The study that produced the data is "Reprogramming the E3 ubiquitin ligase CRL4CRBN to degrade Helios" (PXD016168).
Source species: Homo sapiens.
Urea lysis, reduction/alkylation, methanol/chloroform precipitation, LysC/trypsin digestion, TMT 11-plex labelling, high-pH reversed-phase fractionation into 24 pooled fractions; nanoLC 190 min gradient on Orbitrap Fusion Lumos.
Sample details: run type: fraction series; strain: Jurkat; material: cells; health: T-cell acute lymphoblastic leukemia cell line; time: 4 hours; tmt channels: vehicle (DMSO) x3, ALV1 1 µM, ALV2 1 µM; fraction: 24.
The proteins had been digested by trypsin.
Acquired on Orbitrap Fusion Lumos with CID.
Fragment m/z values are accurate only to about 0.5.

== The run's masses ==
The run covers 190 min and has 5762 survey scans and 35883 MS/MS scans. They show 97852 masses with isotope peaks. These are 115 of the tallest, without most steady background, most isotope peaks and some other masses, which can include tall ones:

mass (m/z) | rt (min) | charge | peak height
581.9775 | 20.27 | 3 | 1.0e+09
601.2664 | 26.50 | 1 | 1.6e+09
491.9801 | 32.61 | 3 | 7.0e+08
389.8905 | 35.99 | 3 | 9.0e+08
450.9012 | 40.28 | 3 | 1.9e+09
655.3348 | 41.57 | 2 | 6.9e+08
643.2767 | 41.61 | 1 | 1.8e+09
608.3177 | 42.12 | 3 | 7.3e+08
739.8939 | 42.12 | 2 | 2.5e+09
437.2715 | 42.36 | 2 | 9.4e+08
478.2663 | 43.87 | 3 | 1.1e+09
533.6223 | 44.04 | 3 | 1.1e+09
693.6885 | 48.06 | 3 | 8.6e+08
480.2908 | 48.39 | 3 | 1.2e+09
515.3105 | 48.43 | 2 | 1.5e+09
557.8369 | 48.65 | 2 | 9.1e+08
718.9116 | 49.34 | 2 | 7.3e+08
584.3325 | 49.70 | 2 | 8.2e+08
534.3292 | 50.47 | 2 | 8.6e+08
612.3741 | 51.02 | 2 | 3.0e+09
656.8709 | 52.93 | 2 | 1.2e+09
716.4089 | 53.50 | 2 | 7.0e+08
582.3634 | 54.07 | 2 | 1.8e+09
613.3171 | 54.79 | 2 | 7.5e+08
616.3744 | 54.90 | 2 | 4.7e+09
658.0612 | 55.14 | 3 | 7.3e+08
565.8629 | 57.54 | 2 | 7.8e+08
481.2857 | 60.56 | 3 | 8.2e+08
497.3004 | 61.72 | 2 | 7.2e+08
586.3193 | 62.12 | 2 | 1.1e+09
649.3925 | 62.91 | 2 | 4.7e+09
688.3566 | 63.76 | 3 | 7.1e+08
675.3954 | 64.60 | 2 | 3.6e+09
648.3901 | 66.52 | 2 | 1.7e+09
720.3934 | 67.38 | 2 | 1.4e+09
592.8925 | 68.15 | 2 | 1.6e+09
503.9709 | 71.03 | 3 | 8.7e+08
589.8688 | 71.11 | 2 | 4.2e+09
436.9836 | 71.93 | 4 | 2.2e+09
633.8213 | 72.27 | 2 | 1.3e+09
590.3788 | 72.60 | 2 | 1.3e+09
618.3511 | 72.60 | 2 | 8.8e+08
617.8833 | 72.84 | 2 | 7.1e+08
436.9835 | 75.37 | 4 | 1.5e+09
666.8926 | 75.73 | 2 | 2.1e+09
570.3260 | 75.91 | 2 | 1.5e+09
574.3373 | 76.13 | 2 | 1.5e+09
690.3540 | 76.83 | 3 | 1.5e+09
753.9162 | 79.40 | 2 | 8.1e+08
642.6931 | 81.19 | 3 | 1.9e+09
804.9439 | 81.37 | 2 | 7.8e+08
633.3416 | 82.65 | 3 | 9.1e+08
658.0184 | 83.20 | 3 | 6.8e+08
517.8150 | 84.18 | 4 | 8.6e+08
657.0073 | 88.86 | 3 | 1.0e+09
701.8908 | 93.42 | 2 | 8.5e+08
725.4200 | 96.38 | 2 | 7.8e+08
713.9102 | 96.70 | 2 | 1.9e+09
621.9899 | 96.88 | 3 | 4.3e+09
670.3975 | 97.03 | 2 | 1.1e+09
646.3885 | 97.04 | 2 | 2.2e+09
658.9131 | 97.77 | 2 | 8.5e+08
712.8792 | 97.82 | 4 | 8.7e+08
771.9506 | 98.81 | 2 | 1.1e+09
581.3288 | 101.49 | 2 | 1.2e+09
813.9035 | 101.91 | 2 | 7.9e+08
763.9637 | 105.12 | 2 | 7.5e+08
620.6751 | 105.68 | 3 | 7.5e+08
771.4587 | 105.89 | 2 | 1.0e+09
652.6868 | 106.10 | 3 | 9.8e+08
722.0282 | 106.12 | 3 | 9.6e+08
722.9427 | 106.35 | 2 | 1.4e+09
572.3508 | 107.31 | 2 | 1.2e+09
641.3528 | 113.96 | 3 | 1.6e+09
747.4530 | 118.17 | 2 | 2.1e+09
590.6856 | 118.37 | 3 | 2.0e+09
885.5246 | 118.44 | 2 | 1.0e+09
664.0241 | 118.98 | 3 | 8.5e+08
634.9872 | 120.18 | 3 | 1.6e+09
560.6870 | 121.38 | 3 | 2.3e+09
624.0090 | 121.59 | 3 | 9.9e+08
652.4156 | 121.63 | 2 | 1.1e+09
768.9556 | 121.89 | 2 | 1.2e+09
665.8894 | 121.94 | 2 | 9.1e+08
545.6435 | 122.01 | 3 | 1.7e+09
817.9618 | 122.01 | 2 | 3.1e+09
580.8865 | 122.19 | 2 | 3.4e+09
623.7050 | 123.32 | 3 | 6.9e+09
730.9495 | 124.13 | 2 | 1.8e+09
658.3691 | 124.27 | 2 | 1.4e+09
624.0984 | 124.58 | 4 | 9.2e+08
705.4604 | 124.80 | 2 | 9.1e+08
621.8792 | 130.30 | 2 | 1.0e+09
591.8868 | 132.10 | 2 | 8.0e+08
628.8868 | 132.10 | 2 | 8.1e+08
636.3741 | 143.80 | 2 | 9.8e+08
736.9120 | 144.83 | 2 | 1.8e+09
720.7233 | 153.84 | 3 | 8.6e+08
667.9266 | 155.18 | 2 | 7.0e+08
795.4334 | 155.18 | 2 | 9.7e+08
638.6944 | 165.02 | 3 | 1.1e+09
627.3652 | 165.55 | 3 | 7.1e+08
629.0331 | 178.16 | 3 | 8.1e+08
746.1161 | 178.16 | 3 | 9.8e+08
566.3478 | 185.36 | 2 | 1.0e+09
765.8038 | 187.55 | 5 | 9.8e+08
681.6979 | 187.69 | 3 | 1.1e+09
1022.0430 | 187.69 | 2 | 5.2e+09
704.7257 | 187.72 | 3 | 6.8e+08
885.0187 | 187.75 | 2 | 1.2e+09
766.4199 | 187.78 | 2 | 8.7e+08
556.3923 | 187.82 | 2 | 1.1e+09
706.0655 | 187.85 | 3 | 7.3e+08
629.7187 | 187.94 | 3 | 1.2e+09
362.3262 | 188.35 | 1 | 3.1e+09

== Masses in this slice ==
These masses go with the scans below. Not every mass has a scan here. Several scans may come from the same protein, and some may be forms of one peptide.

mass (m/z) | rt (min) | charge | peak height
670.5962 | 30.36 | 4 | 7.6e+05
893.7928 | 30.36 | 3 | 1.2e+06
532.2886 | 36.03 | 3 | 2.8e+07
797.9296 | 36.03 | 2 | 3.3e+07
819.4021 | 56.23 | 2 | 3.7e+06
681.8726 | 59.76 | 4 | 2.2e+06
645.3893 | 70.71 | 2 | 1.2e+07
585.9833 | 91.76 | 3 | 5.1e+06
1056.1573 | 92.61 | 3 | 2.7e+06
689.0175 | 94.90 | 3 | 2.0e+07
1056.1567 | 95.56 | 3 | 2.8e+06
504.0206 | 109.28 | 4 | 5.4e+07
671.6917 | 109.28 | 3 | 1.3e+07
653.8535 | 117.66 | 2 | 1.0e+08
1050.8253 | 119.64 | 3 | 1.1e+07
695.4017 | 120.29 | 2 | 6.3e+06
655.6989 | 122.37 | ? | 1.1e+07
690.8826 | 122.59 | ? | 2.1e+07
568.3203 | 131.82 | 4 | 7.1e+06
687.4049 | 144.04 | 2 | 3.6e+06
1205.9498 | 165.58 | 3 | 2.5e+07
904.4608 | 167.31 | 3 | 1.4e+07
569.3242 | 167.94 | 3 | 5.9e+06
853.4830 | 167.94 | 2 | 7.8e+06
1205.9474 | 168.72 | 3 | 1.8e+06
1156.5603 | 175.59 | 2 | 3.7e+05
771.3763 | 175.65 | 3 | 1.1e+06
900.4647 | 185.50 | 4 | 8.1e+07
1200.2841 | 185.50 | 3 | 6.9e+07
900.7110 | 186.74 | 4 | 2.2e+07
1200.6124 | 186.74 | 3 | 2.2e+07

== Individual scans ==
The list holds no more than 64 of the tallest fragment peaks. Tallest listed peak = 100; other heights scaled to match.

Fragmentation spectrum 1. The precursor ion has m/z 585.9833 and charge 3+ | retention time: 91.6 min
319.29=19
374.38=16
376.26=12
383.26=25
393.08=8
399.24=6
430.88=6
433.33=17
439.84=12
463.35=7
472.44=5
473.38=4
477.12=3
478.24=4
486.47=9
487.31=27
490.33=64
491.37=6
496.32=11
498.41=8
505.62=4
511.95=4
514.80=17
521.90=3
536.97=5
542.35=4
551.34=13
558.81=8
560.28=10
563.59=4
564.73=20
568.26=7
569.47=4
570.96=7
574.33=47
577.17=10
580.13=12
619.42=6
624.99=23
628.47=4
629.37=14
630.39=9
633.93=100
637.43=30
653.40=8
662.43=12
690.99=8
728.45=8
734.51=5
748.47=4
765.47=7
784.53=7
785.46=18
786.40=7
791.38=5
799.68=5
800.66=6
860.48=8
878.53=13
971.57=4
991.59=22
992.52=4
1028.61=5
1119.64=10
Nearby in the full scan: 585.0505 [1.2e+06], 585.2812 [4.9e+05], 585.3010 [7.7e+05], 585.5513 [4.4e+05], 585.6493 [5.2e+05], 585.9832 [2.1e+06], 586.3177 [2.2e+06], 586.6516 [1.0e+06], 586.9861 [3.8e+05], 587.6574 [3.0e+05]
Ions assigned:
376.26  y_1
433.33  y_2
490.33  y_3
637.43  y_4
319.29  y_4^2
765.47  y_5
383.26  y_5^2
511.95  y_8^2
734.51  b_4
791.38  b_5
991.59  b_7
496.32  b_7^2
1119.64  b_8
633.93  b_9^2
662.43  b_10^2
472.44  y_3-H2O
748.47  y_5-NH3
860.48  b_6-H2O
487.31  b_7-H2O^2
551.34  b_8-H2O^2
624.99  b_9-H2O^2
653.40  b_10-H2O^2
478.24  a_2
439.84  y_6^2 or b_6^2
560.28  b_8^2 or y_9-H2O^2
878.53  y_6 or b_6
580.13  parent-H2O^3
491.37  y_3 13C
992.52  b_7 13C
Sequences that fit:
#1 [TMT6plex]-EFIDGSLQM[Oxidation]GGK[TMT6plex] (very strong)

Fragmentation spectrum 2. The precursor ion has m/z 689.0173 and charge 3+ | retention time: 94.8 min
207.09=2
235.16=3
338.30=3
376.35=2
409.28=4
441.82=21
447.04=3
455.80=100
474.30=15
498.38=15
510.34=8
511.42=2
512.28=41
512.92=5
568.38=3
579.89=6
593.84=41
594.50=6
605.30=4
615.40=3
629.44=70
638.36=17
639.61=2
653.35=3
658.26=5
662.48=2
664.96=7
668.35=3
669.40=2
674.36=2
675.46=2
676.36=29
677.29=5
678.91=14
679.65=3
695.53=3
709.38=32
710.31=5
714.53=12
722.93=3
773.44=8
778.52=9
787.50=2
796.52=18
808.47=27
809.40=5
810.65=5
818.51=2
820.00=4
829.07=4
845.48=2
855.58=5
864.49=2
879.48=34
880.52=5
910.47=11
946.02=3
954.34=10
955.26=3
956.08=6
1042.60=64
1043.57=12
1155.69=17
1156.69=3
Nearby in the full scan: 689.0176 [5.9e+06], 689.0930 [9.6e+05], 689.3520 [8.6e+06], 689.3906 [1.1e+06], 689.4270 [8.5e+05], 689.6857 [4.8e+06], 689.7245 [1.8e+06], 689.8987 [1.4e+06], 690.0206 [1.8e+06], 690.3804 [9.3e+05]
Ions assigned:
338.30  y_2
409.28  y_3
510.34  y_4
638.36  y_5
709.38  y_6
808.47  y_7
879.48  y_8
1042.60  y_9
1155.69  y_10
695.53  y_12^2
796.52  y_14^2
474.30  b_2
605.30  b_3
676.36  b_4
773.44  b_5
910.47  b_6
455.80  b_6^2
512.28  b_7^2
593.84  b_8^2
629.44  b_9^2
678.91  b_10^2
714.53  b_11^2
778.52  b_12^2
829.07  b_13^2
864.49  b_14^2
946.02  b_15^2
511.42  y_4 13C
677.29  b_4 13C
710.31  y_6 13C
809.40  y_7 13C
880.52  y_8 13C
1043.57  y_9 13C
1156.69  y_10 13C
Sequences that fit:
#1 [TMT6plex]-EDMAPHIYAVAQTAYR (very strong)

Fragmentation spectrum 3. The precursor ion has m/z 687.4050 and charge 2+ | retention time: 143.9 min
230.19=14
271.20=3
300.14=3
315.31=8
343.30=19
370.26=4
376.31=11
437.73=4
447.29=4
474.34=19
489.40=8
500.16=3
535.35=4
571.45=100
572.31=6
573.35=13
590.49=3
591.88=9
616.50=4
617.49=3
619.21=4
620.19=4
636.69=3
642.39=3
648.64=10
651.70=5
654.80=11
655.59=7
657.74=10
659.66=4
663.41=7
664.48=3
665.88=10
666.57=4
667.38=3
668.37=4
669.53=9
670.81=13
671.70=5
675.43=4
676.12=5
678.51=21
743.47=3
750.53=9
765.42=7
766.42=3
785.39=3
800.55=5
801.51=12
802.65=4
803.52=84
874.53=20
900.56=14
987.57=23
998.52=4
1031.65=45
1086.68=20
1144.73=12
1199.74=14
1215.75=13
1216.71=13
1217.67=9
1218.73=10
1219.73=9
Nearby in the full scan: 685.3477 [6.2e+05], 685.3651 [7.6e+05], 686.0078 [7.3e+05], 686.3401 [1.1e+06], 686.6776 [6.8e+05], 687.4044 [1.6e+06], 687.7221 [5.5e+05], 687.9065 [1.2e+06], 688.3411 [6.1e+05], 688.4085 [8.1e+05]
Ions assigned:
571.45  y_5
801.51  y_7
900.56  y_8
1031.65  y_9
343.30  b_1
474.34  b_2
573.35  b_3
803.52  b_5
874.53  b_6
987.57  b_7
1086.68  b_8
1199.74  b_9
271.20  y_2-NH3
370.26  y_3-NH3
668.37  y_6-H2O
669.53  y_6-NH3
785.39  b_5-H2O
315.31  a_1
678.51  parent-H2O^2
572.31  y_5 13C
802.65  y_7 13C
Sequences that fit:
#1 [TMT6plex]-IMVDDAIVIR (very strong)

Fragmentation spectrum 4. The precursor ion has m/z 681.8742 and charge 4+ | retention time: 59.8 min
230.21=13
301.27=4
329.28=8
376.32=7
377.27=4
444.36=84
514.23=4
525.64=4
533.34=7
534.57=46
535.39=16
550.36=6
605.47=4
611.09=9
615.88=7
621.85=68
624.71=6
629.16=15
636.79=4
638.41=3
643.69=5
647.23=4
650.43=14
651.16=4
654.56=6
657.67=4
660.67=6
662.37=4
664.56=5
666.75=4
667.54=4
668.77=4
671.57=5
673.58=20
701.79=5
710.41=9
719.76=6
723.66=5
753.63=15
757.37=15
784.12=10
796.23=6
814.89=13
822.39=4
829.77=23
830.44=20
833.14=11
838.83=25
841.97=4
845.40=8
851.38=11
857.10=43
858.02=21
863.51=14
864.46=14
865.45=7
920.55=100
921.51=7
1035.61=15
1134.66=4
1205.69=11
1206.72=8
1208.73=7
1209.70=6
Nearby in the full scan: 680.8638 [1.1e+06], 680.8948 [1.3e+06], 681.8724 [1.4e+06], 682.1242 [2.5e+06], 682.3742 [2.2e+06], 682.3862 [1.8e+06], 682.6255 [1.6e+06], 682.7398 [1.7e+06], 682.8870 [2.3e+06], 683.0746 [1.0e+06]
Ions assigned: no ion series assigned
Sequences that fit: not identified

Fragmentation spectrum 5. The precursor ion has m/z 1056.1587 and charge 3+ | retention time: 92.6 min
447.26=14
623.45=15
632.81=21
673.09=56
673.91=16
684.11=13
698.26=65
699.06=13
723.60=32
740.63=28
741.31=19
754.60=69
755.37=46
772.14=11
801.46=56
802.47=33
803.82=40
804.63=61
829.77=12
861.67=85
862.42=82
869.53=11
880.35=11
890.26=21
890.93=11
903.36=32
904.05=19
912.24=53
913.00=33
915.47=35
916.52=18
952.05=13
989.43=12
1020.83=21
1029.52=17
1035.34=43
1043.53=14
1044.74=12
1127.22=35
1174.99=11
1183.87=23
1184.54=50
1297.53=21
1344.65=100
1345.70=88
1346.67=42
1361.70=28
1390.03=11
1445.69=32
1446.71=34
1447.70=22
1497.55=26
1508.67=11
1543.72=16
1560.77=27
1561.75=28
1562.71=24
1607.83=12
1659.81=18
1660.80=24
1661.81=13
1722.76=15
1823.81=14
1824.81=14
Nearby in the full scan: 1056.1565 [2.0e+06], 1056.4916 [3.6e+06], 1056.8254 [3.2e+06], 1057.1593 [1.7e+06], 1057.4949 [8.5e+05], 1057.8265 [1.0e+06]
Ions assigned:
447.26  y_5
801.46  y_8
915.47  y_9
1043.53  y_10
1344.65  y_13
673.09  y_13^2
1445.69  y_14
723.60  y_14^2
1560.77  y_15
1659.81  y_16
869.53  b_6
1029.52  b_7
698.26  b_10^2
754.60  b_11^2
803.82  b_12^2
861.67  b_13^2
912.24  b_14^2
989.43  b_16^2
1183.87  b_19^2
1543.72  y_15-NH3
802.47  y_8 13C
916.52  y_9 13C
1345.70  y_13 13C
1446.71  y_14 13C
1561.75  y_15 13C
1660.80  y_16 13C
Sequences that fit:
#1 [TMT6plex]-SSQHSLC[Carbamidomethyl]SMM[Oxidation]IVDTPGFQNPEQGGSAR (weak)
#2 [TMT6plex]-SSQHSLC[Carbamidomethyl]SM[Oxidation]MIVDTPGFQNPEQGGSAR (weak)

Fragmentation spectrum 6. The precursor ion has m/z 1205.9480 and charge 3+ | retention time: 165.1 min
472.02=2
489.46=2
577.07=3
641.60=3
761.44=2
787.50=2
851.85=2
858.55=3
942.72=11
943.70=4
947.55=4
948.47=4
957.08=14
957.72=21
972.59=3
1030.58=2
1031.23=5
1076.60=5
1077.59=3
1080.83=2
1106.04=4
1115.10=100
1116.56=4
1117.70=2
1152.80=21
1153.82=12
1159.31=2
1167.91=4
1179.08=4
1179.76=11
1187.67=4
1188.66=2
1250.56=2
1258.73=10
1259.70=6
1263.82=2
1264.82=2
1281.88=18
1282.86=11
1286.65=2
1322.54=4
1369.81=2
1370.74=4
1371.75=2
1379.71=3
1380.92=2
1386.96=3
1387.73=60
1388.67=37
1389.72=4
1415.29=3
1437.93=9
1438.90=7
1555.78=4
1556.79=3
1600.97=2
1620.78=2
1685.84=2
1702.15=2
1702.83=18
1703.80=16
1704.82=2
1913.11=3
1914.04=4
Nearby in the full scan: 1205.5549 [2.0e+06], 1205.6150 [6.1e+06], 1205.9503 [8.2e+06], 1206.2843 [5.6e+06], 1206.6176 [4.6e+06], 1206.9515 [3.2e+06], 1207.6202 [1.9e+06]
Ions assigned:
489.46  y_2
942.72  y_6
472.02  y_6^2
1152.80  y_8
577.07  y_8^2
1281.88  y_9
641.60  y_9^2
1437.93  y_11
1600.97  y_12
1914.04  y_15
957.72  y_15^2
1031.23  y_16^2
1115.10  y_18^2
1179.76  y_19^2
1379.71  y_24^2
1415.29  y_25^2
787.50  b_5
858.55  b_6
972.59  b_7
1116.56  b_9
1187.67  b_10
1258.73  b_11
1387.73  b_12
1555.78  b_14
1702.83  b_15
1263.82  y_9-H2O
943.70  y_6 13C
1117.70  b_9 13C
1153.82  y_8 13C
1188.66  b_10 13C
1259.70  b_11 13C
1264.82  y_9-H2O 13C
1282.86  y_9 13C
1388.67  b_12 13C
1438.90  y_11 13C
1556.79  b_14 13C
1703.80  b_15 13C
Sequences that fit:
#1 [TMT6plex]-EEEGLANGSAAEPAM[Oxidation]PN[Deamidated]TYGVEPLPQEVLK[TMT6plex] (moderate)
#2 [TMT6plex]-EEEGLANGSAAEPAM[Oxidation]PNTYGVEPLPQEVLK[TMT6plex] as its M+1 isotope (very weak)

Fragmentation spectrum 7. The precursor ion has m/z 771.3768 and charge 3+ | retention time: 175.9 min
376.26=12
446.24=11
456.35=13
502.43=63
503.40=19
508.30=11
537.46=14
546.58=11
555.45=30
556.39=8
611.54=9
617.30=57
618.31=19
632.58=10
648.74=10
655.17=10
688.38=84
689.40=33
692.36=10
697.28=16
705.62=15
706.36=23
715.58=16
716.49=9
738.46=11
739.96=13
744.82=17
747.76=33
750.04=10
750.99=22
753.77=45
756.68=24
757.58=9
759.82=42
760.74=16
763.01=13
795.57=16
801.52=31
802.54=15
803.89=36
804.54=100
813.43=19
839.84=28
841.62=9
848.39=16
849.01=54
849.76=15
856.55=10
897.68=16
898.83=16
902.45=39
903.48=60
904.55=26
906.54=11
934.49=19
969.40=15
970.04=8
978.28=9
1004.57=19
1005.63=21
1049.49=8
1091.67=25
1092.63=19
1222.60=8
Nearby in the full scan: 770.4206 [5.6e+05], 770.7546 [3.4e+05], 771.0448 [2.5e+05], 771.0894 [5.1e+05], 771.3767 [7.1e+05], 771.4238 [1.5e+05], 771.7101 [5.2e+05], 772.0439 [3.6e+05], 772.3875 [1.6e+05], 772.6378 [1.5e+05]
Ions assigned:
502.43  y_4
617.30  y_5
688.38  y_6
801.52  y_7
902.45  y_8
1049.49  y_9
611.54  y_11^2
655.17  y_12^2
705.62  y_13^2
456.35  b_2
555.45  b_3
715.58  b_4
903.48  b_6
1004.57  b_7
1091.67  b_8
632.58  b_10^2
756.68  b_12^2
537.46  b_3-H2O
803.89  b_13-H2O^2
503.40  y_4 13C
556.39  b_3 13C
618.31  y_5 13C
689.40  y_6 13C
716.49  b_4 13C
802.54  y_7 13C
904.55  b_6 13C
1092.63  b_8 13C
Sequences that fit:
#1 [TMT6plex]-LIVC[Carbamidomethyl]GMTSN[Deamidated]GFTIADPDDR (strong)

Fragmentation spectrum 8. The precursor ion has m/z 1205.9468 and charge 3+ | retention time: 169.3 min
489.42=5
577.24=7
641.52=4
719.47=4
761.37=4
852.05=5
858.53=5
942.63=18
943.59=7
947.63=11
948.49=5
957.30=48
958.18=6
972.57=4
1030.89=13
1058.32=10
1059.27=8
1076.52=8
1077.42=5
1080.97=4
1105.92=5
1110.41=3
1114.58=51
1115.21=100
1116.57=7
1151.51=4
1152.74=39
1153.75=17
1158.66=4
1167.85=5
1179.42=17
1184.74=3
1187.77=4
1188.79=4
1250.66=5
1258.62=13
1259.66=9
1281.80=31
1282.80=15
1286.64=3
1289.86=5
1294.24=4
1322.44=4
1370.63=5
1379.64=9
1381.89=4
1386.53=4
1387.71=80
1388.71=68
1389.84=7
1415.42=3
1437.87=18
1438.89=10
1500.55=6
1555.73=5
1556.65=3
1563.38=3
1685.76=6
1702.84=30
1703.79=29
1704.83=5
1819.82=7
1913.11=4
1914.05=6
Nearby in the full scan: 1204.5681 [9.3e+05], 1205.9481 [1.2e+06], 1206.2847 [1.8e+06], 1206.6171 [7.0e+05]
Ions assigned:
489.42  y_2
942.63  y_6
1152.74  y_8
1281.80  y_9
641.52  y_9^2
1437.87  y_11
719.47  y_11^2
1914.05  y_15
1030.89  y_16^2
1115.21  y_18^2
1179.42  y_19^2
1250.66  y_21^2
1294.24  y_22^2
1379.64  y_24^2
1415.42  y_25^2
1500.55  y_27^2
858.53  b_6
972.57  b_7
1116.57  b_9
1258.62  b_11
1387.71  b_12
1555.73  b_14
1702.84  b_15
1058.32  y_17-NH3^2
1685.76  b_15-NH3
1080.97  b_19-H2O^2
943.59  y_6 13C
1153.75  y_8 13C
1259.66  b_11 13C
1282.80  y_9 13C
1388.71  b_12 13C
1438.89  y_11 13C
1556.65  b_14 13C
1703.79  b_15 13C
Sequences that fit:
#1 [TMT6plex]-EEEGLANGSAAEPAM[Oxidation]PN[Deamidated]TYGVEPLPQEVLK[TMT6plex] (moderate)

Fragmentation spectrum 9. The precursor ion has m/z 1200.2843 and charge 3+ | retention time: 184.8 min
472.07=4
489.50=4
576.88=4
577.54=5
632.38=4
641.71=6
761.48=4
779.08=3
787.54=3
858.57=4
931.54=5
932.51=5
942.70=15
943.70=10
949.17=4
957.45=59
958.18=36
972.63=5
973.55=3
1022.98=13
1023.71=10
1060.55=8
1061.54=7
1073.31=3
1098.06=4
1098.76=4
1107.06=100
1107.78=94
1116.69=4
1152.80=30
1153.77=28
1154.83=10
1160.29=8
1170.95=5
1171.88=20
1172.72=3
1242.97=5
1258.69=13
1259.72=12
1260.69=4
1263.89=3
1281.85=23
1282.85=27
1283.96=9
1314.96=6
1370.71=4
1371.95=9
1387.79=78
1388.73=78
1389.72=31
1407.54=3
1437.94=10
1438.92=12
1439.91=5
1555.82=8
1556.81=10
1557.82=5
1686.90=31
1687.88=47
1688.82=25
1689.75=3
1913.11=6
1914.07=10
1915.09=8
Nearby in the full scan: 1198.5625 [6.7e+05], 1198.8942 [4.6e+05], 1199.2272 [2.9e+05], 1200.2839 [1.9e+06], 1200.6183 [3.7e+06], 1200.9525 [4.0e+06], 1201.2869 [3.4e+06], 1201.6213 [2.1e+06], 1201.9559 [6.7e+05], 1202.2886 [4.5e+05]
Ions assigned:
489.50  y_2
942.70  y_6
472.07  y_6^2
1152.80  y_8
576.88  y_8^2
1281.85  y_9
1437.94  y_11
1913.11  y_15
957.45  y_15^2
1022.98  y_16^2
1107.06  y_18^2
787.54  b_5
858.57  b_6
972.63  b_7
1116.69  b_9
1258.69  b_11
1387.79  b_12
1555.82  b_14
1686.90  b_15
1370.71  b_12-NH3
943.70  y_6 13C
973.55  b_7 13C
1153.77  y_8 13C
1259.72  b_11 13C
1388.73  b_12 13C
Sequences that fit:
#1 [TMT6plex]-EEEGLANGSAAEPAMPNTYGVEPLPQEVLK[TMT6plex] (strong)

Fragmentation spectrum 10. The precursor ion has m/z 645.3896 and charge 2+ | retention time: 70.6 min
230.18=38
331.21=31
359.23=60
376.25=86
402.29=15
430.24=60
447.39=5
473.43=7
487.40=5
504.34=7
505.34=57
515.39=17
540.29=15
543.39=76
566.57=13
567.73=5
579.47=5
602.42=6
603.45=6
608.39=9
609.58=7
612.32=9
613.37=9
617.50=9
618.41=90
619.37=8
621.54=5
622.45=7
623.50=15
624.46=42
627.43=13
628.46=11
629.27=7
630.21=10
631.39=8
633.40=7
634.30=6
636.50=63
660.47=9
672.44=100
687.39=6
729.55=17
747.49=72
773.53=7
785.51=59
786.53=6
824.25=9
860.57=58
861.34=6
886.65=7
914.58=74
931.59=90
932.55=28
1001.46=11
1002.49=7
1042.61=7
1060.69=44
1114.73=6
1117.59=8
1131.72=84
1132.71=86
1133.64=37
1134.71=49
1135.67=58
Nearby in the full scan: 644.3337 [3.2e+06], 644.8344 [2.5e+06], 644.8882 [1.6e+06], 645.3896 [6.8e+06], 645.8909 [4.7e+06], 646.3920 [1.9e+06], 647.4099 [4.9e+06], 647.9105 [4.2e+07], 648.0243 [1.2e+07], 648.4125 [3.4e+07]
Ions assigned:
376.25  y_1
505.34  y_2
618.41  y_3
747.49  y_4
860.57  y_5
931.59  y_6
359.23  b_1
430.24  b_2
543.39  b_3
672.44  b_4
785.51  b_5
914.58  b_6
487.40  y_2-H2O
729.55  y_4-H2O
331.21  a_1
402.29  a_2
515.39  a_3
636.50  parent-H2O^2
619.37  y_3 13C
786.53  b_5 13C
932.55  y_6 13C
Sequences that fit:
#1 [TMT6plex]-EALEIEK[TMT6plex] (very strong)

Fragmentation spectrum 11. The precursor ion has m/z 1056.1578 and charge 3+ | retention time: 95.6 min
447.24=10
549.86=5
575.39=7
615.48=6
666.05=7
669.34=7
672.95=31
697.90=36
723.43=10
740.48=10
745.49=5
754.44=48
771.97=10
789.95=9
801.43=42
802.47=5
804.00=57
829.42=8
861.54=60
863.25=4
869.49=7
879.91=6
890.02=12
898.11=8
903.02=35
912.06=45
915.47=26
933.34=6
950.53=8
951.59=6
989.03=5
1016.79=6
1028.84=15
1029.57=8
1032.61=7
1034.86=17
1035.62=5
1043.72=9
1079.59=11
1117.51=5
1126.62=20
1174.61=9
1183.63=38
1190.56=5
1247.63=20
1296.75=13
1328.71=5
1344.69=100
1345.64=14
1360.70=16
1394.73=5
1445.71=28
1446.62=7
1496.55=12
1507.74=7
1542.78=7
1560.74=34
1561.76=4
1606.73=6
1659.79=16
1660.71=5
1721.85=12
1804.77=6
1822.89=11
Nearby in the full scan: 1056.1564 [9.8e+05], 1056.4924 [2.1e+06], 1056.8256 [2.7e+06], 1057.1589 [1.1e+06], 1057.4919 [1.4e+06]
Ions assigned:
447.24  y_5
575.39  y_6
801.43  y_8
915.47  y_9
1043.72  y_10
1190.56  y_11
1247.63  y_12
1344.69  y_13
672.95  y_13^2
1445.71  y_14
723.43  y_14^2
1560.74  y_15
1659.79  y_16
669.34  b_4
869.49  b_6
1029.57  b_7
1394.73  b_10
697.90  b_10^2
1507.74  b_11
754.44  b_11^2
1606.73  b_12
804.00  b_12^2
1721.85  b_13
861.54  b_13^2
1822.89  b_14
912.06  b_14^2
989.03  b_16^2
1126.62  b_18^2
1183.63  b_19^2
1296.75  b_21^2
1360.70  b_22^2
1496.55  b_26^2
1542.78  y_15-H2O
771.97  y_15-H2O^2
903.02  b_14-H2O^2
1174.61  b_19-H2O^2
802.47  y_8 13C
1345.64  y_13 13C
1446.62  y_14 13C
1561.76  y_15 13C
1660.71  y_16 13C
Sequences that fit:
#1 [TMT6plex]-SSQHSLC[Carbamidomethyl]SM[Oxidation]MIVDTPGFQNPEQGGSAR (weak)
#2 [TMT6plex]-SSQHSLC[Carbamidomethyl]SMM[Oxidation]IVDTPGFQNPEQGGSAR (weak)

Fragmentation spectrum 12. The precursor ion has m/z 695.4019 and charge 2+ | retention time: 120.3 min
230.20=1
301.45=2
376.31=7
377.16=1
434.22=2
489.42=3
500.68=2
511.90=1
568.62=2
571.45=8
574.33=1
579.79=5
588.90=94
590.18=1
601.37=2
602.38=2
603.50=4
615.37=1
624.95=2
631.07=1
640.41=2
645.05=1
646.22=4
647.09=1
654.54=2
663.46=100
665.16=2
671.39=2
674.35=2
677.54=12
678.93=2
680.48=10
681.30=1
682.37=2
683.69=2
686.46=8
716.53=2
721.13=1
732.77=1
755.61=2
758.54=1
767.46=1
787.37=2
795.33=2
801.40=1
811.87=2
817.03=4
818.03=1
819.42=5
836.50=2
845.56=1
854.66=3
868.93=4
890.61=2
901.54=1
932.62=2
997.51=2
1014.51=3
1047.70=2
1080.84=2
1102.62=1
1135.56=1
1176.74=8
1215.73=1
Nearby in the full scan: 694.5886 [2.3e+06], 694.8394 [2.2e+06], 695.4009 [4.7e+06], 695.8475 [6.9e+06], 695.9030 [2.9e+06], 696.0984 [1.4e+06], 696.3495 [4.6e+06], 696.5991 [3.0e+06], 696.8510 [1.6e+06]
Ions assigned:
819.42  b_5
890.61  b_6
Sequences that fit:
#1 [TMT6plex]-IM[Oxidation]VDDAIVIR (very strong)

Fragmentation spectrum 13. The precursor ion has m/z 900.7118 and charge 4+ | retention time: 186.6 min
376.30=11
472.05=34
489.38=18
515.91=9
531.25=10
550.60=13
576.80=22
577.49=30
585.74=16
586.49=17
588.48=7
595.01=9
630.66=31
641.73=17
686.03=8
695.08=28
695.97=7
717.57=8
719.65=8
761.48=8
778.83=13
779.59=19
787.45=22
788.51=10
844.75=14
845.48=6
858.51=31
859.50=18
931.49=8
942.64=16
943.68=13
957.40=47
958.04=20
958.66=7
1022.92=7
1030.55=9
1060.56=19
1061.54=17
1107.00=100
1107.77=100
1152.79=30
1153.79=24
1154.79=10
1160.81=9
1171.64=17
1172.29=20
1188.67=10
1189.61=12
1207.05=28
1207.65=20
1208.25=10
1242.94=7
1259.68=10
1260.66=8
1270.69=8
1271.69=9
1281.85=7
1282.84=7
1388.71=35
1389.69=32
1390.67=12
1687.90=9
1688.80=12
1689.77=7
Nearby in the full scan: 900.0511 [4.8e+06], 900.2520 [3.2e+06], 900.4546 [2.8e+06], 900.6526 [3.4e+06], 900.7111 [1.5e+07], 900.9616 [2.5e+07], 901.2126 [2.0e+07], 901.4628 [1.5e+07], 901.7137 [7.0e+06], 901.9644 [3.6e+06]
Against scan 9, this peptide measures about 0.99 Da heavier. The peaks in common include scan 9's y_2, y_6, y_6^2, y_8, y_9, y_15^2, y_16^2 and y_18^2.
Ions assigned:
376.30  y_1
489.38  y_2
588.48  y_3
717.57  y_4
845.48  y_5
942.64  y_6
472.05  y_6^2
1152.79  y_8
1281.85  y_9
641.73  y_9^2
719.65  y_11^2
957.40  y_15^2
1022.92  y_16^2
1107.00  y_18^2
1207.05  y_20^2
787.45  b_5
858.51  b_6
1030.55  b_8
515.91  b_8^2
1188.67  b_10
595.01  b_10^2
1259.68  b_11
1388.71  b_12
695.08  b_12^2
1687.90  b_15
844.75  b_15^2
788.51  b_5 13C
859.50  b_6 13C
1153.79  y_8 13C
1260.66  b_11 13C
1389.69  b_12 13C
1688.80  b_15 13C
Sequences that fit:
#1 [TMT6plex]-EEEGLAN[Deamidated]GSAAEPAMPNTYGVEPLPQEVLK[TMT6plex] (strong)

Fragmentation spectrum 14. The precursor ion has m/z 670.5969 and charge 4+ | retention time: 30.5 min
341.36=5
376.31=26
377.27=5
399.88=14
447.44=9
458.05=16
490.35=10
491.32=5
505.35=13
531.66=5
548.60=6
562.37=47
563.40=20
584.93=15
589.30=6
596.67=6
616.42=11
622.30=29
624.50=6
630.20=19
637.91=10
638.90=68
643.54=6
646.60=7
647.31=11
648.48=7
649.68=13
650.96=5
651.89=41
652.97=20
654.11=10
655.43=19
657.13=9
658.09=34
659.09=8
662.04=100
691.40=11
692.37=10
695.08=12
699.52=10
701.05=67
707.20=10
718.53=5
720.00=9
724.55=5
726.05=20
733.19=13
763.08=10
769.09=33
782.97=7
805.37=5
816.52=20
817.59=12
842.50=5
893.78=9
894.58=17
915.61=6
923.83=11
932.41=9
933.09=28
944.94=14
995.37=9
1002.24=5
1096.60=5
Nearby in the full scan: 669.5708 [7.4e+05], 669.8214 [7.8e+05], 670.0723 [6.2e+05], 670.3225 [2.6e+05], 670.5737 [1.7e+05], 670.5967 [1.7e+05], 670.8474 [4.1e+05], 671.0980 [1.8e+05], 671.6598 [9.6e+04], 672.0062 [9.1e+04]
Ions assigned:
376.31  y_1
505.35  y_2
562.37  y_3
691.40  y_4
447.44  y_6^2
932.41  y_16^2
622.30  y_16^3
816.52  b_6
733.19  b_13^2
995.37  b_18^2
377.27  y_1 13C
563.40  y_3 13C
817.59  b_6 13C
Sequences that fit:
#1 [TMT6plex]-DPSTSVPASGAHQPPQTTEGEK[TMT6plex] (very strong)

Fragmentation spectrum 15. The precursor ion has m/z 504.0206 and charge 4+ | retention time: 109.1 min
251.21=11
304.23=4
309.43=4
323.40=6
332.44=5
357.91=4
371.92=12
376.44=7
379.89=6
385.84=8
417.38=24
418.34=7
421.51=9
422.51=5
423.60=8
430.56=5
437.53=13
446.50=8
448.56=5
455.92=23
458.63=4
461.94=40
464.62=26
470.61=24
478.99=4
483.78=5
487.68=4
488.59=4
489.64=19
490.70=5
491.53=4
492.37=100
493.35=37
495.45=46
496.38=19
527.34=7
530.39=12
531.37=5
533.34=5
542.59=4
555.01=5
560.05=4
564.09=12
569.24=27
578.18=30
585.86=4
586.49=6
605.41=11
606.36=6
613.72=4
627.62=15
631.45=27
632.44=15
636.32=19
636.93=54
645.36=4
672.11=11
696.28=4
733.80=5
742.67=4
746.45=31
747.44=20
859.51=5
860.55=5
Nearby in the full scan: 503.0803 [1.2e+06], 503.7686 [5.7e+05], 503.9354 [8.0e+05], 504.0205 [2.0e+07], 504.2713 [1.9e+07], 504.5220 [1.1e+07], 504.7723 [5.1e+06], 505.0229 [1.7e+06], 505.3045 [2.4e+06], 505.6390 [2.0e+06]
Ions assigned:
304.23  y_2
417.38  y_3
530.39  y_4
631.45  y_5
746.45  y_6
859.51  y_7
585.86  y_10^2
636.32  y_11^2
470.61  y_12^3
492.37  b_2
605.41  b_3
371.92  b_4^2
578.18  b_8^2
385.84  b_8^3
461.94  b_10^3
495.45  b_11^3
627.62  y_11-H2O^2
418.34  y_3 13C
493.35  b_2 13C
531.37  y_4 13C
632.44  y_5 13C
Sequences that fit:
#1 [TMT6plex]-FDLHTSSHLDTLLER (very strong)

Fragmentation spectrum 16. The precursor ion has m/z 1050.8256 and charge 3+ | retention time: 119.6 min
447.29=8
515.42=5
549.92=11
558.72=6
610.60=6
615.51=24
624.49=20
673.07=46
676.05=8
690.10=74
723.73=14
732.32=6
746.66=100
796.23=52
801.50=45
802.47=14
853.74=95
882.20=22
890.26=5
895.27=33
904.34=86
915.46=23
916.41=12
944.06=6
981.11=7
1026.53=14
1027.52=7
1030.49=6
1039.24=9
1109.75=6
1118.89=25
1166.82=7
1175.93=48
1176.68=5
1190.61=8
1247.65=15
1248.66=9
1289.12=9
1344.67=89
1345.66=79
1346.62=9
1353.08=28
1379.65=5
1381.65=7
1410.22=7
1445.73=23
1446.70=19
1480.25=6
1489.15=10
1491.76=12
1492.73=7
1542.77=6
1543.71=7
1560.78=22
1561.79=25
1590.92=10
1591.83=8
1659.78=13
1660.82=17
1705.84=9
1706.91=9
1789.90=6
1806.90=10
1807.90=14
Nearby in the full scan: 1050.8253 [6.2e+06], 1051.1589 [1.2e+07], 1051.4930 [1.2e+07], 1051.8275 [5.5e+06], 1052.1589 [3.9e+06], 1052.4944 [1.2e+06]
Ions assigned:
447.29  y_5
801.50  y_8
915.46  y_9
1190.61  y_11
1344.67  y_13
673.07  y_13^2
1445.73  y_14
723.73  y_14^2
1560.78  y_15
1659.78  y_16
558.72  b_8^2
690.10  b_10^2
1491.76  b_11
746.66  b_11^2
1590.92  b_12
796.23  b_12^2
1705.84  b_13
853.74  b_13^2
1806.90  b_14
904.34  b_14^2
981.11  b_16^2
1118.89  b_18^2
1175.93  b_19^2
1353.08  b_22^2
1489.15  b_26^2
1026.53  y_10-NH3
1542.77  y_15-H2O
1543.71  y_15-NH3
1789.90  b_14-NH3
895.27  b_14-H2O^2
1109.75  b_18-H2O^2
1166.82  b_19-H2O^2
615.51  b_9-H2O^2 or y_12-H2O^2
624.49  b_9^2 or y_12^2
1247.65  y_12 or b_9
802.47  y_8 13C
916.41  y_9 13C
1027.52  y_10-NH3 13C
1345.66  y_13 13C
1446.70  y_14 13C
1492.73  b_11 13C
1561.79  y_15 13C
1591.83  b_12 13C
1706.91  b_13 13C
1807.90  b_14 13C
Sequences that fit:
#1 [TMT6plex]-SSQHSLC[Carbamidomethyl]SMMIVDTPGFQNPEQGGSAR (very strong)

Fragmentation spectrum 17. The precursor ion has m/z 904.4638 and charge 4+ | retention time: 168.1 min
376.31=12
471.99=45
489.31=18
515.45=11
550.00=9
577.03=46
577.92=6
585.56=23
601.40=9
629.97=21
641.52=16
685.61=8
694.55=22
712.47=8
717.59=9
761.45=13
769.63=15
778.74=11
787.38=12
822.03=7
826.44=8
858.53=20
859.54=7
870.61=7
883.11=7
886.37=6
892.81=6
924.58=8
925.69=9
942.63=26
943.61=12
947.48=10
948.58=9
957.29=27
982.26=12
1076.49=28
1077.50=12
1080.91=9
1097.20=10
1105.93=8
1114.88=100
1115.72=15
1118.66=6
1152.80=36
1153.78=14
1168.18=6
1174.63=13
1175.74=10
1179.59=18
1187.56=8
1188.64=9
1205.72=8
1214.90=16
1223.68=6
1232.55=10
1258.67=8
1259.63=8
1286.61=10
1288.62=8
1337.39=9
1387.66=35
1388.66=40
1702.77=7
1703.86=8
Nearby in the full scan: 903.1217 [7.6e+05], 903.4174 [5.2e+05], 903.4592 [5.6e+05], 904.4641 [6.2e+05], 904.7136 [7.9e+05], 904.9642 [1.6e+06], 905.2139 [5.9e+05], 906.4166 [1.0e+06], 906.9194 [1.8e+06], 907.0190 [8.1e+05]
Compared with scan 9, the neutral mass is about 16.00 Da heavier. The peaks in common include that scan's b_11, b_12, y_2, y_6, y_6^2, y_8, y_8^2 and y_15^2. Shifted by that mass, divided by the ion's charge: scan 9's b_15 to 1702.77, y_18^2 to 1114.88.
Ions assigned:
376.31  y_1
489.31  y_2
717.59  y_4
942.63  y_6
471.99  y_6^2
1152.80  y_8
577.03  y_8^2
641.52  y_9^2
957.29  y_15^2
1114.88  y_18^2
1179.59  y_19^2
1214.90  y_20^2
787.38  b_5
858.53  b_6
515.45  b_8^2
1187.56  b_10
1258.67  b_11
629.97  b_11^2
1387.66  b_12
694.55  b_12^2
1702.77  b_15
1232.55  b_22^2
1337.39  b_24^2
924.58  y_6-H2O
1205.72  y_20-H2O^2
859.54  b_6 13C
943.61  y_6 13C
1153.78  y_8 13C
1259.63  b_11 13C
1703.86  b_15 13C
Sequences that fit:
#1 [TMT6plex]-EEEGLANGSAAEPAM[Oxidation]PNTYGVEPLPQEVLK[TMT6plex] (strong)

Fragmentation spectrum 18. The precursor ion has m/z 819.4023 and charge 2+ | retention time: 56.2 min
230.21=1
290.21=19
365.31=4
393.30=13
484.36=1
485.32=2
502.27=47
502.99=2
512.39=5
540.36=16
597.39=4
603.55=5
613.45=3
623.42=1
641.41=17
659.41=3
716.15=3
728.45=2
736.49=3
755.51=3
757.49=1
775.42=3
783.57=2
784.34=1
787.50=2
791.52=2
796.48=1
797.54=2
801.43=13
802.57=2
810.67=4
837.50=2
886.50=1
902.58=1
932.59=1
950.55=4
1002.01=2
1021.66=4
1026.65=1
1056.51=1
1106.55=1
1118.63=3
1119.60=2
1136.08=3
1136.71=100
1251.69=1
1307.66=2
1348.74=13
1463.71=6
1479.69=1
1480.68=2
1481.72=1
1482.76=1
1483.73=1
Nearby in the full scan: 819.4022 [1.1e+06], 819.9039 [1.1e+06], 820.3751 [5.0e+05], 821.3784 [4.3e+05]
Ions assigned:
290.21  y_2
502.27  y_4
801.43  y_7
736.49  b_5
837.50  b_6
950.55  b_7
1021.66  b_8
1136.71  b_9
1348.74  b_11
1463.71  b_12
485.32  y_4-NH3
932.59  b_7-H2O
1118.63  b_9-H2O
810.67  parent-H2O^2
802.57  y_7 13C
Sequences that fit:
#1 [TMT6plex]-TSNGFTIADPDDR (very strong)

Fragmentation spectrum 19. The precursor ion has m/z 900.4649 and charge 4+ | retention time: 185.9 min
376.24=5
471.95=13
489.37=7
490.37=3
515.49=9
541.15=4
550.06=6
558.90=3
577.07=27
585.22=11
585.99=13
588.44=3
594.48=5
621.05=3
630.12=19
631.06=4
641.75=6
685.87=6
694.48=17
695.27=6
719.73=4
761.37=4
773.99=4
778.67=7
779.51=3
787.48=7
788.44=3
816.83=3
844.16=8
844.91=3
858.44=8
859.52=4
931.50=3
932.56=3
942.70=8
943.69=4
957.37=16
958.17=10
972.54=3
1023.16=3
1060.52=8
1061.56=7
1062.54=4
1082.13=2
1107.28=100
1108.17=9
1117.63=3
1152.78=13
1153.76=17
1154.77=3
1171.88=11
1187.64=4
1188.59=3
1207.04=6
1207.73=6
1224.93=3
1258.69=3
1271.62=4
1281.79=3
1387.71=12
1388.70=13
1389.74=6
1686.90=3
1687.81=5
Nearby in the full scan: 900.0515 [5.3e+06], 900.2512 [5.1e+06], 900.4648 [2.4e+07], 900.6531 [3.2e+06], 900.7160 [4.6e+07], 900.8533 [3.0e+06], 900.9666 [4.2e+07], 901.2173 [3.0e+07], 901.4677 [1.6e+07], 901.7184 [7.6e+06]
Same neutral mass as scan 9, in a different charge state. The peaks in common include scan 9's b_15, y_2, y_6, y_6^2, y_8, y_8^2, y_9 and y_15^2.
Ions assigned:
376.24  y_1
489.37  y_2
588.44  y_3
942.70  y_6
471.95  y_6^2
1152.78  y_8
577.07  y_8^2
1281.79  y_9
957.37  y_15^2
787.48  b_5
858.44  b_6
972.54  b_7
515.49  b_8^2
1187.64  b_10
1258.69  b_11
630.12  b_11^2
1387.71  b_12
694.48  b_12^2
1686.90  b_15
844.16  b_15^2
490.37  y_2 13C
788.44  b_5 13C
859.52  b_6 13C
943.69  y_6 13C
1188.59  b_10 13C
1388.70  b_12 13C
Sequences that fit:
#1 [TMT6plex]-EEEGLANGSAAEPAMPNTYGVEPLPQEVLK[TMT6plex] (strong)

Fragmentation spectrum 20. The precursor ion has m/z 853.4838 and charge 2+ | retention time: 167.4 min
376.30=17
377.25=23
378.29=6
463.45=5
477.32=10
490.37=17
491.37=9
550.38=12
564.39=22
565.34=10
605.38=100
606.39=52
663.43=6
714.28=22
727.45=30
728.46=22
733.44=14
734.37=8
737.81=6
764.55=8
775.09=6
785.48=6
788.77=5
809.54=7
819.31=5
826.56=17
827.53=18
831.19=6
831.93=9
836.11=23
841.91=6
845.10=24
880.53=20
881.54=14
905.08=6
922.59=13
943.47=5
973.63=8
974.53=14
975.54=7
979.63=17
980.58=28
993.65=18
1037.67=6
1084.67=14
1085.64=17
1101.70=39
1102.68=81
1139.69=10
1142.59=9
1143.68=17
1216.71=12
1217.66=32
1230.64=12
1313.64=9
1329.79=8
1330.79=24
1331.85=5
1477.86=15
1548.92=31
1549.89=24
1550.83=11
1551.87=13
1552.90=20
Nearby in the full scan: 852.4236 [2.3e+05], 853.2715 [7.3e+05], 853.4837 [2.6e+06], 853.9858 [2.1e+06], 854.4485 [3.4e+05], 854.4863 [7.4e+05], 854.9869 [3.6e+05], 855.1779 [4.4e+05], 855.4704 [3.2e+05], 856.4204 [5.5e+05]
Ions assigned:
376.30  y_1
477.32  y_2
564.39  y_3
727.45  y_4
826.56  y_5
973.63  y_6
1101.70  y_7
1216.71  y_8
1329.79  y_9
377.25  b_1
490.37  b_2
605.38  b_3
733.44  b_4
880.53  b_5
979.63  b_6
1142.59  b_7
1330.79  b_9
809.54  y_5-NH3
1084.67  y_7-NH3
1313.64  b_9-NH3
378.29  b_1 13C
565.34  y_3 13C
606.39  b_3 13C
734.37  b_4 13C
881.54  b_5 13C
1331.85  b_9 13C
Sequences that fit:
#1 [TMT6plex]-FIDQFVYSTK[TMT6plex] (very strong)

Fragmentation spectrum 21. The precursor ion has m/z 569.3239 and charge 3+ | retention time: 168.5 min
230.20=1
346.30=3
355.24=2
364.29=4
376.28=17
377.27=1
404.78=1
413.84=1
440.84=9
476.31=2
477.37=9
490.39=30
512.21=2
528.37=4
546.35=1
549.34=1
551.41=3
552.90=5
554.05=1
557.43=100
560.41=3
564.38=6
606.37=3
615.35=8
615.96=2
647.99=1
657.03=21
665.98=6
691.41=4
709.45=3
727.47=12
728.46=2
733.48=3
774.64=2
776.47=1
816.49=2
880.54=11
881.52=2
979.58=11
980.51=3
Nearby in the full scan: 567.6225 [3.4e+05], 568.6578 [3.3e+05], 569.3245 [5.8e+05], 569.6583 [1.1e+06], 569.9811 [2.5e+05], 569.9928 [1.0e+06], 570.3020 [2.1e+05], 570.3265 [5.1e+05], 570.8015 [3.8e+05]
The same neutral mass as scan 20, in a different charge state. Shared peaks include that scan's b_4, b_5, b_6, y_1, y_2, y_3 and y_4.
Ions assigned:
376.28  y_1
477.37  y_2
564.38  y_3
727.47  y_4
364.29  y_4^2
551.41  y_7^2
733.48  b_4
880.54  b_5
440.84  b_5^2
979.58  b_6
615.35  b_8^2
709.45  y_4-H2O
606.37  b_8-H2O^2
490.39  b_2 or b_6^2
657.03  b_9-H2O^2 or y_9-NH3^2
728.46  y_4 13C
881.52  b_5 13C
980.51  b_6 13C
Sequences that fit:
#1 [TMT6plex]-FIDQFVYSTK[TMT6plex] (very strong)

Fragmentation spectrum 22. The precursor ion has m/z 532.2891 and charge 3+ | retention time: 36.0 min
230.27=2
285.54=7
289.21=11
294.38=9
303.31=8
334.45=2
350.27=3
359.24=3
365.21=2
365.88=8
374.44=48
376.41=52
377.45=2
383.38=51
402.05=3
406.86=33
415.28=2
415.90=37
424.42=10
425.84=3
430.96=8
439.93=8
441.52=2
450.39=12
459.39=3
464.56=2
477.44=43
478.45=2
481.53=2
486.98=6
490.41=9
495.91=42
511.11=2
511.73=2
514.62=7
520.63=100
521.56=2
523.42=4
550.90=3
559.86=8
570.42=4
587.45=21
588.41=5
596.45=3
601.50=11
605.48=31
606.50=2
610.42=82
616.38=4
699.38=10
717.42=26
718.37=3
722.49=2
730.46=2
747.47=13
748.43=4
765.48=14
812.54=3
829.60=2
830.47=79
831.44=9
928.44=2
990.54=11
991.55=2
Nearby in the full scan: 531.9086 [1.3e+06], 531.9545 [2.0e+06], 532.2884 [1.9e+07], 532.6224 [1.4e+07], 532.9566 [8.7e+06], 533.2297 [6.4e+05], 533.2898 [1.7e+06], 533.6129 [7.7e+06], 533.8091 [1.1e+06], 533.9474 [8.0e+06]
Ions assigned:
376.41  y_1
477.44  y_2
605.48  y_3
303.31  y_3^2
765.48  y_4
383.38  y_4^2
439.93  y_5^2
490.41  y_6^2
616.38  b_4
717.42  b_5
830.47  b_6
415.90  b_6^2
990.54  b_7
495.91  b_7^2
559.86  b_8^2
610.42  b_9^2
587.45  y_3-H2O
747.47  y_4-H2O
430.96  y_5-H2O^2
699.38  b_5-H2O
350.27  b_5-H2O^2
812.54  b_6-H2O
406.86  b_6-H2O^2
486.98  b_7-H2O^2
550.90  b_8-H2O^2
601.50  b_9-H2O^2
377.45  y_1 13C
478.45  y_2 13C
606.50  y_3 13C
718.37  b_5 13C
831.44  b_6 13C
991.55  b_7 13C
Sequences that fit:
#1 [TMT6plex]-AADETLC[Carbamidomethyl]QTK[TMT6plex] (very strong)

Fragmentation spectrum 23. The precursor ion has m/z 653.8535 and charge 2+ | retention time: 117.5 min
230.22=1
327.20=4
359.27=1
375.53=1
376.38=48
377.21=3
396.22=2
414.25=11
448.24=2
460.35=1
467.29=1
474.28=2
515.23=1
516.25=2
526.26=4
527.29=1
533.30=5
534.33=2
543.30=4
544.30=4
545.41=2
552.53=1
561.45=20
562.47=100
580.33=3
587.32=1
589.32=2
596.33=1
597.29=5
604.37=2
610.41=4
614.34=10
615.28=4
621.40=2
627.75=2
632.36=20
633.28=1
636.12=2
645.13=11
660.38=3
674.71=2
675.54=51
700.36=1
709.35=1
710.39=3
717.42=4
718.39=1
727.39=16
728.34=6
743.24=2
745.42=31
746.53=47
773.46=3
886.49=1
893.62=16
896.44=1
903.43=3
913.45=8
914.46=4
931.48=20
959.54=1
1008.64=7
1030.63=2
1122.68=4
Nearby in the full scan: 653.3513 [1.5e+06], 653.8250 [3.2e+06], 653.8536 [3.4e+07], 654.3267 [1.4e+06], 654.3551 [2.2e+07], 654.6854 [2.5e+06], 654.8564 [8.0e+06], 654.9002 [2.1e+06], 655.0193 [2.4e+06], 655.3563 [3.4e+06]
Ions assigned:
376.38  y_1
562.47  y_2
675.54  y_3
746.53  y_4
893.62  y_5
1008.64  y_6
1122.68  y_7
610.41  y_8^2
414.25  b_4
561.45  b_5
632.36  b_6
745.42  b_7
931.48  b_8
543.30  b_5-H2O
614.34  b_6-H2O
727.39  b_7-H2O
913.45  b_8-H2O
533.30  a_5
717.42  a_7
903.43  a_8
645.13  parent-H2O^2
377.21  y_1 13C
633.28  b_6 13C
Sequences that fit:
#1 SPNDFALWK[TMT6plex] (very strong)

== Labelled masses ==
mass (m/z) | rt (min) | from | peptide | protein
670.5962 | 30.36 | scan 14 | [TMT6plex]-DPSTSVPASGAHQPPQTTEGEK[TMT6plex] | PPP6R1
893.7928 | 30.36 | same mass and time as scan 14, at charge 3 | [TMT6plex]-DPSTSVPASGAHQPPQTTEGEK[TMT6plex] | PPP6R1
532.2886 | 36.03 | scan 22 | [TMT6plex]-AADETLC[Carbamidomethyl]QTK[TMT6plex] | LIG3
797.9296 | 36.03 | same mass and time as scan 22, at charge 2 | [TMT6plex]-AADETLC[Carbamidomethyl]QTK[TMT6plex] | LIG3
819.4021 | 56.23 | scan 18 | [TMT6plex]-TSNGFTIADPDDR | RO60
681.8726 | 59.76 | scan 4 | no label | -
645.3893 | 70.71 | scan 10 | [TMT6plex]-EALEIEK[TMT6plex] | NSD3
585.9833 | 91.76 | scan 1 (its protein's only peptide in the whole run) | [TMT6plex]-EFIDGSLQM[Oxidation]GGK[TMT6plex] | STYX (rests on one peptide)
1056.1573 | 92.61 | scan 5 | [TMT6plex]-SSQHSLC[Carbamidomethyl]SMM[Oxidation]IVDTPGFQNPEQGGSAR (site uncertain) | MYO18A
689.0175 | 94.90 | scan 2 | [TMT6plex]-EDMAPHIYAVAQTAYR | MYO18A
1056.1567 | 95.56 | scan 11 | [TMT6plex]-SSQHSLC[Carbamidomethyl]SM[Oxidation]MIVDTPGFQNPEQGGSAR (site uncertain) | MYO18A
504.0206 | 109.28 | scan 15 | [TMT6plex]-FDLHTSSHLDTLLER | PPP6R1
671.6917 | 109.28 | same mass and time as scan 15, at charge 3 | [TMT6plex]-FDLHTSSHLDTLLER | PPP6R1
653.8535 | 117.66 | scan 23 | SPNDFALWK[TMT6plex] | CARS1
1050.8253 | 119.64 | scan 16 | [TMT6plex]-SSQHSLC[Carbamidomethyl]SMMIVDTPGFQNPEQGGSAR | MYO18A
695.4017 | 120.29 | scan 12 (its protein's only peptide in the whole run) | [TMT6plex]-IM[Oxidation]VDDAIVIR | ATG2B (rests on one peptide)
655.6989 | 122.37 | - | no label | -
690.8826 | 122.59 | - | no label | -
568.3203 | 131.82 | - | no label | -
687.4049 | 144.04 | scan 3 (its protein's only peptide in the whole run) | [TMT6plex]-IMVDDAIVIR | ATG2B (rests on one peptide)
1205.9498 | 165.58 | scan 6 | [TMT6plex]-EEEGLANGSAAEPAM[Oxidation]PN[Deamidated]TYGVEPLPQEVLK[TMT6plex] (uncertain) | MCM2, if the peptide is right
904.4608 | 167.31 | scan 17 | [TMT6plex]-EEEGLANGSAAEPAM[Oxidation]PNTYGVEPLPQEVLK[TMT6plex] | MCM2
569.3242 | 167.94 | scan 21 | [TMT6plex]-FIDQFVYSTK[TMT6plex] | NSD3
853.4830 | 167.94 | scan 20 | [TMT6plex]-FIDQFVYSTK[TMT6plex] | NSD3
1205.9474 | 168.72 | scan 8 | [TMT6plex]-EEEGLANGSAAEPAM[Oxidation]PN[Deamidated]TYGVEPLPQEVLK[TMT6plex] (uncertain) | MCM2, if the peptide is right
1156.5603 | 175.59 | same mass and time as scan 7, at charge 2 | [TMT6plex]-LIVC[Carbamidomethyl]GMTSN[Deamidated]GFTIADPDDR | RO60
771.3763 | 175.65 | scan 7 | [TMT6plex]-LIVC[Carbamidomethyl]GMTSN[Deamidated]GFTIADPDDR | RO60
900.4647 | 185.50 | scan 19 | [TMT6plex]-EEEGLANGSAAEPAMPNTYGVEPLPQEVLK[TMT6plex] | MCM2
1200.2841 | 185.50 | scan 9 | [TMT6plex]-EEEGLANGSAAEPAMPNTYGVEPLPQEVLK[TMT6plex] | MCM2
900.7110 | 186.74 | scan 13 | [TMT6plex]-EEEGLAN[Deamidated]GSAAEPAMPNTYGVEPLPQEVLK[TMT6plex] | MCM2
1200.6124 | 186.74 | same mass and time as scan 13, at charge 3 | [TMT6plex]-EEEGLAN[Deamidated]GSAAEPAMPNTYGVEPLPQEVLK[TMT6plex] | MCM2

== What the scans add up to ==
- Scans 2, 5, 11 and 16: 2 peptides of Unconventional myosin-XVIIIa (MYO18A, Q92614). These scans cover residues 468-483 and 777-803 of its 2054 residues.
- Scans 7 and 18: 2 peptides of RNA-binding protein RO60 (RO60, P10155). These scans cover residues 496-514 of its 538 residues.
- Scans 10, 20 and 21: 2 peptides of Histone-lysine N-methyltransferase NSD3 (NSD3, Q9BZ95). These scans cover residues 518-527 and 1059-1065 of its 1437 residues.
- Scans 14 and 15: 2 peptides of Serine/threonine-protein phosphatase 6 regulatory subunit 1 (PPP6R1, Q9UPN7). These scans cover residues 5-19 and 824-845 of its 881 residues.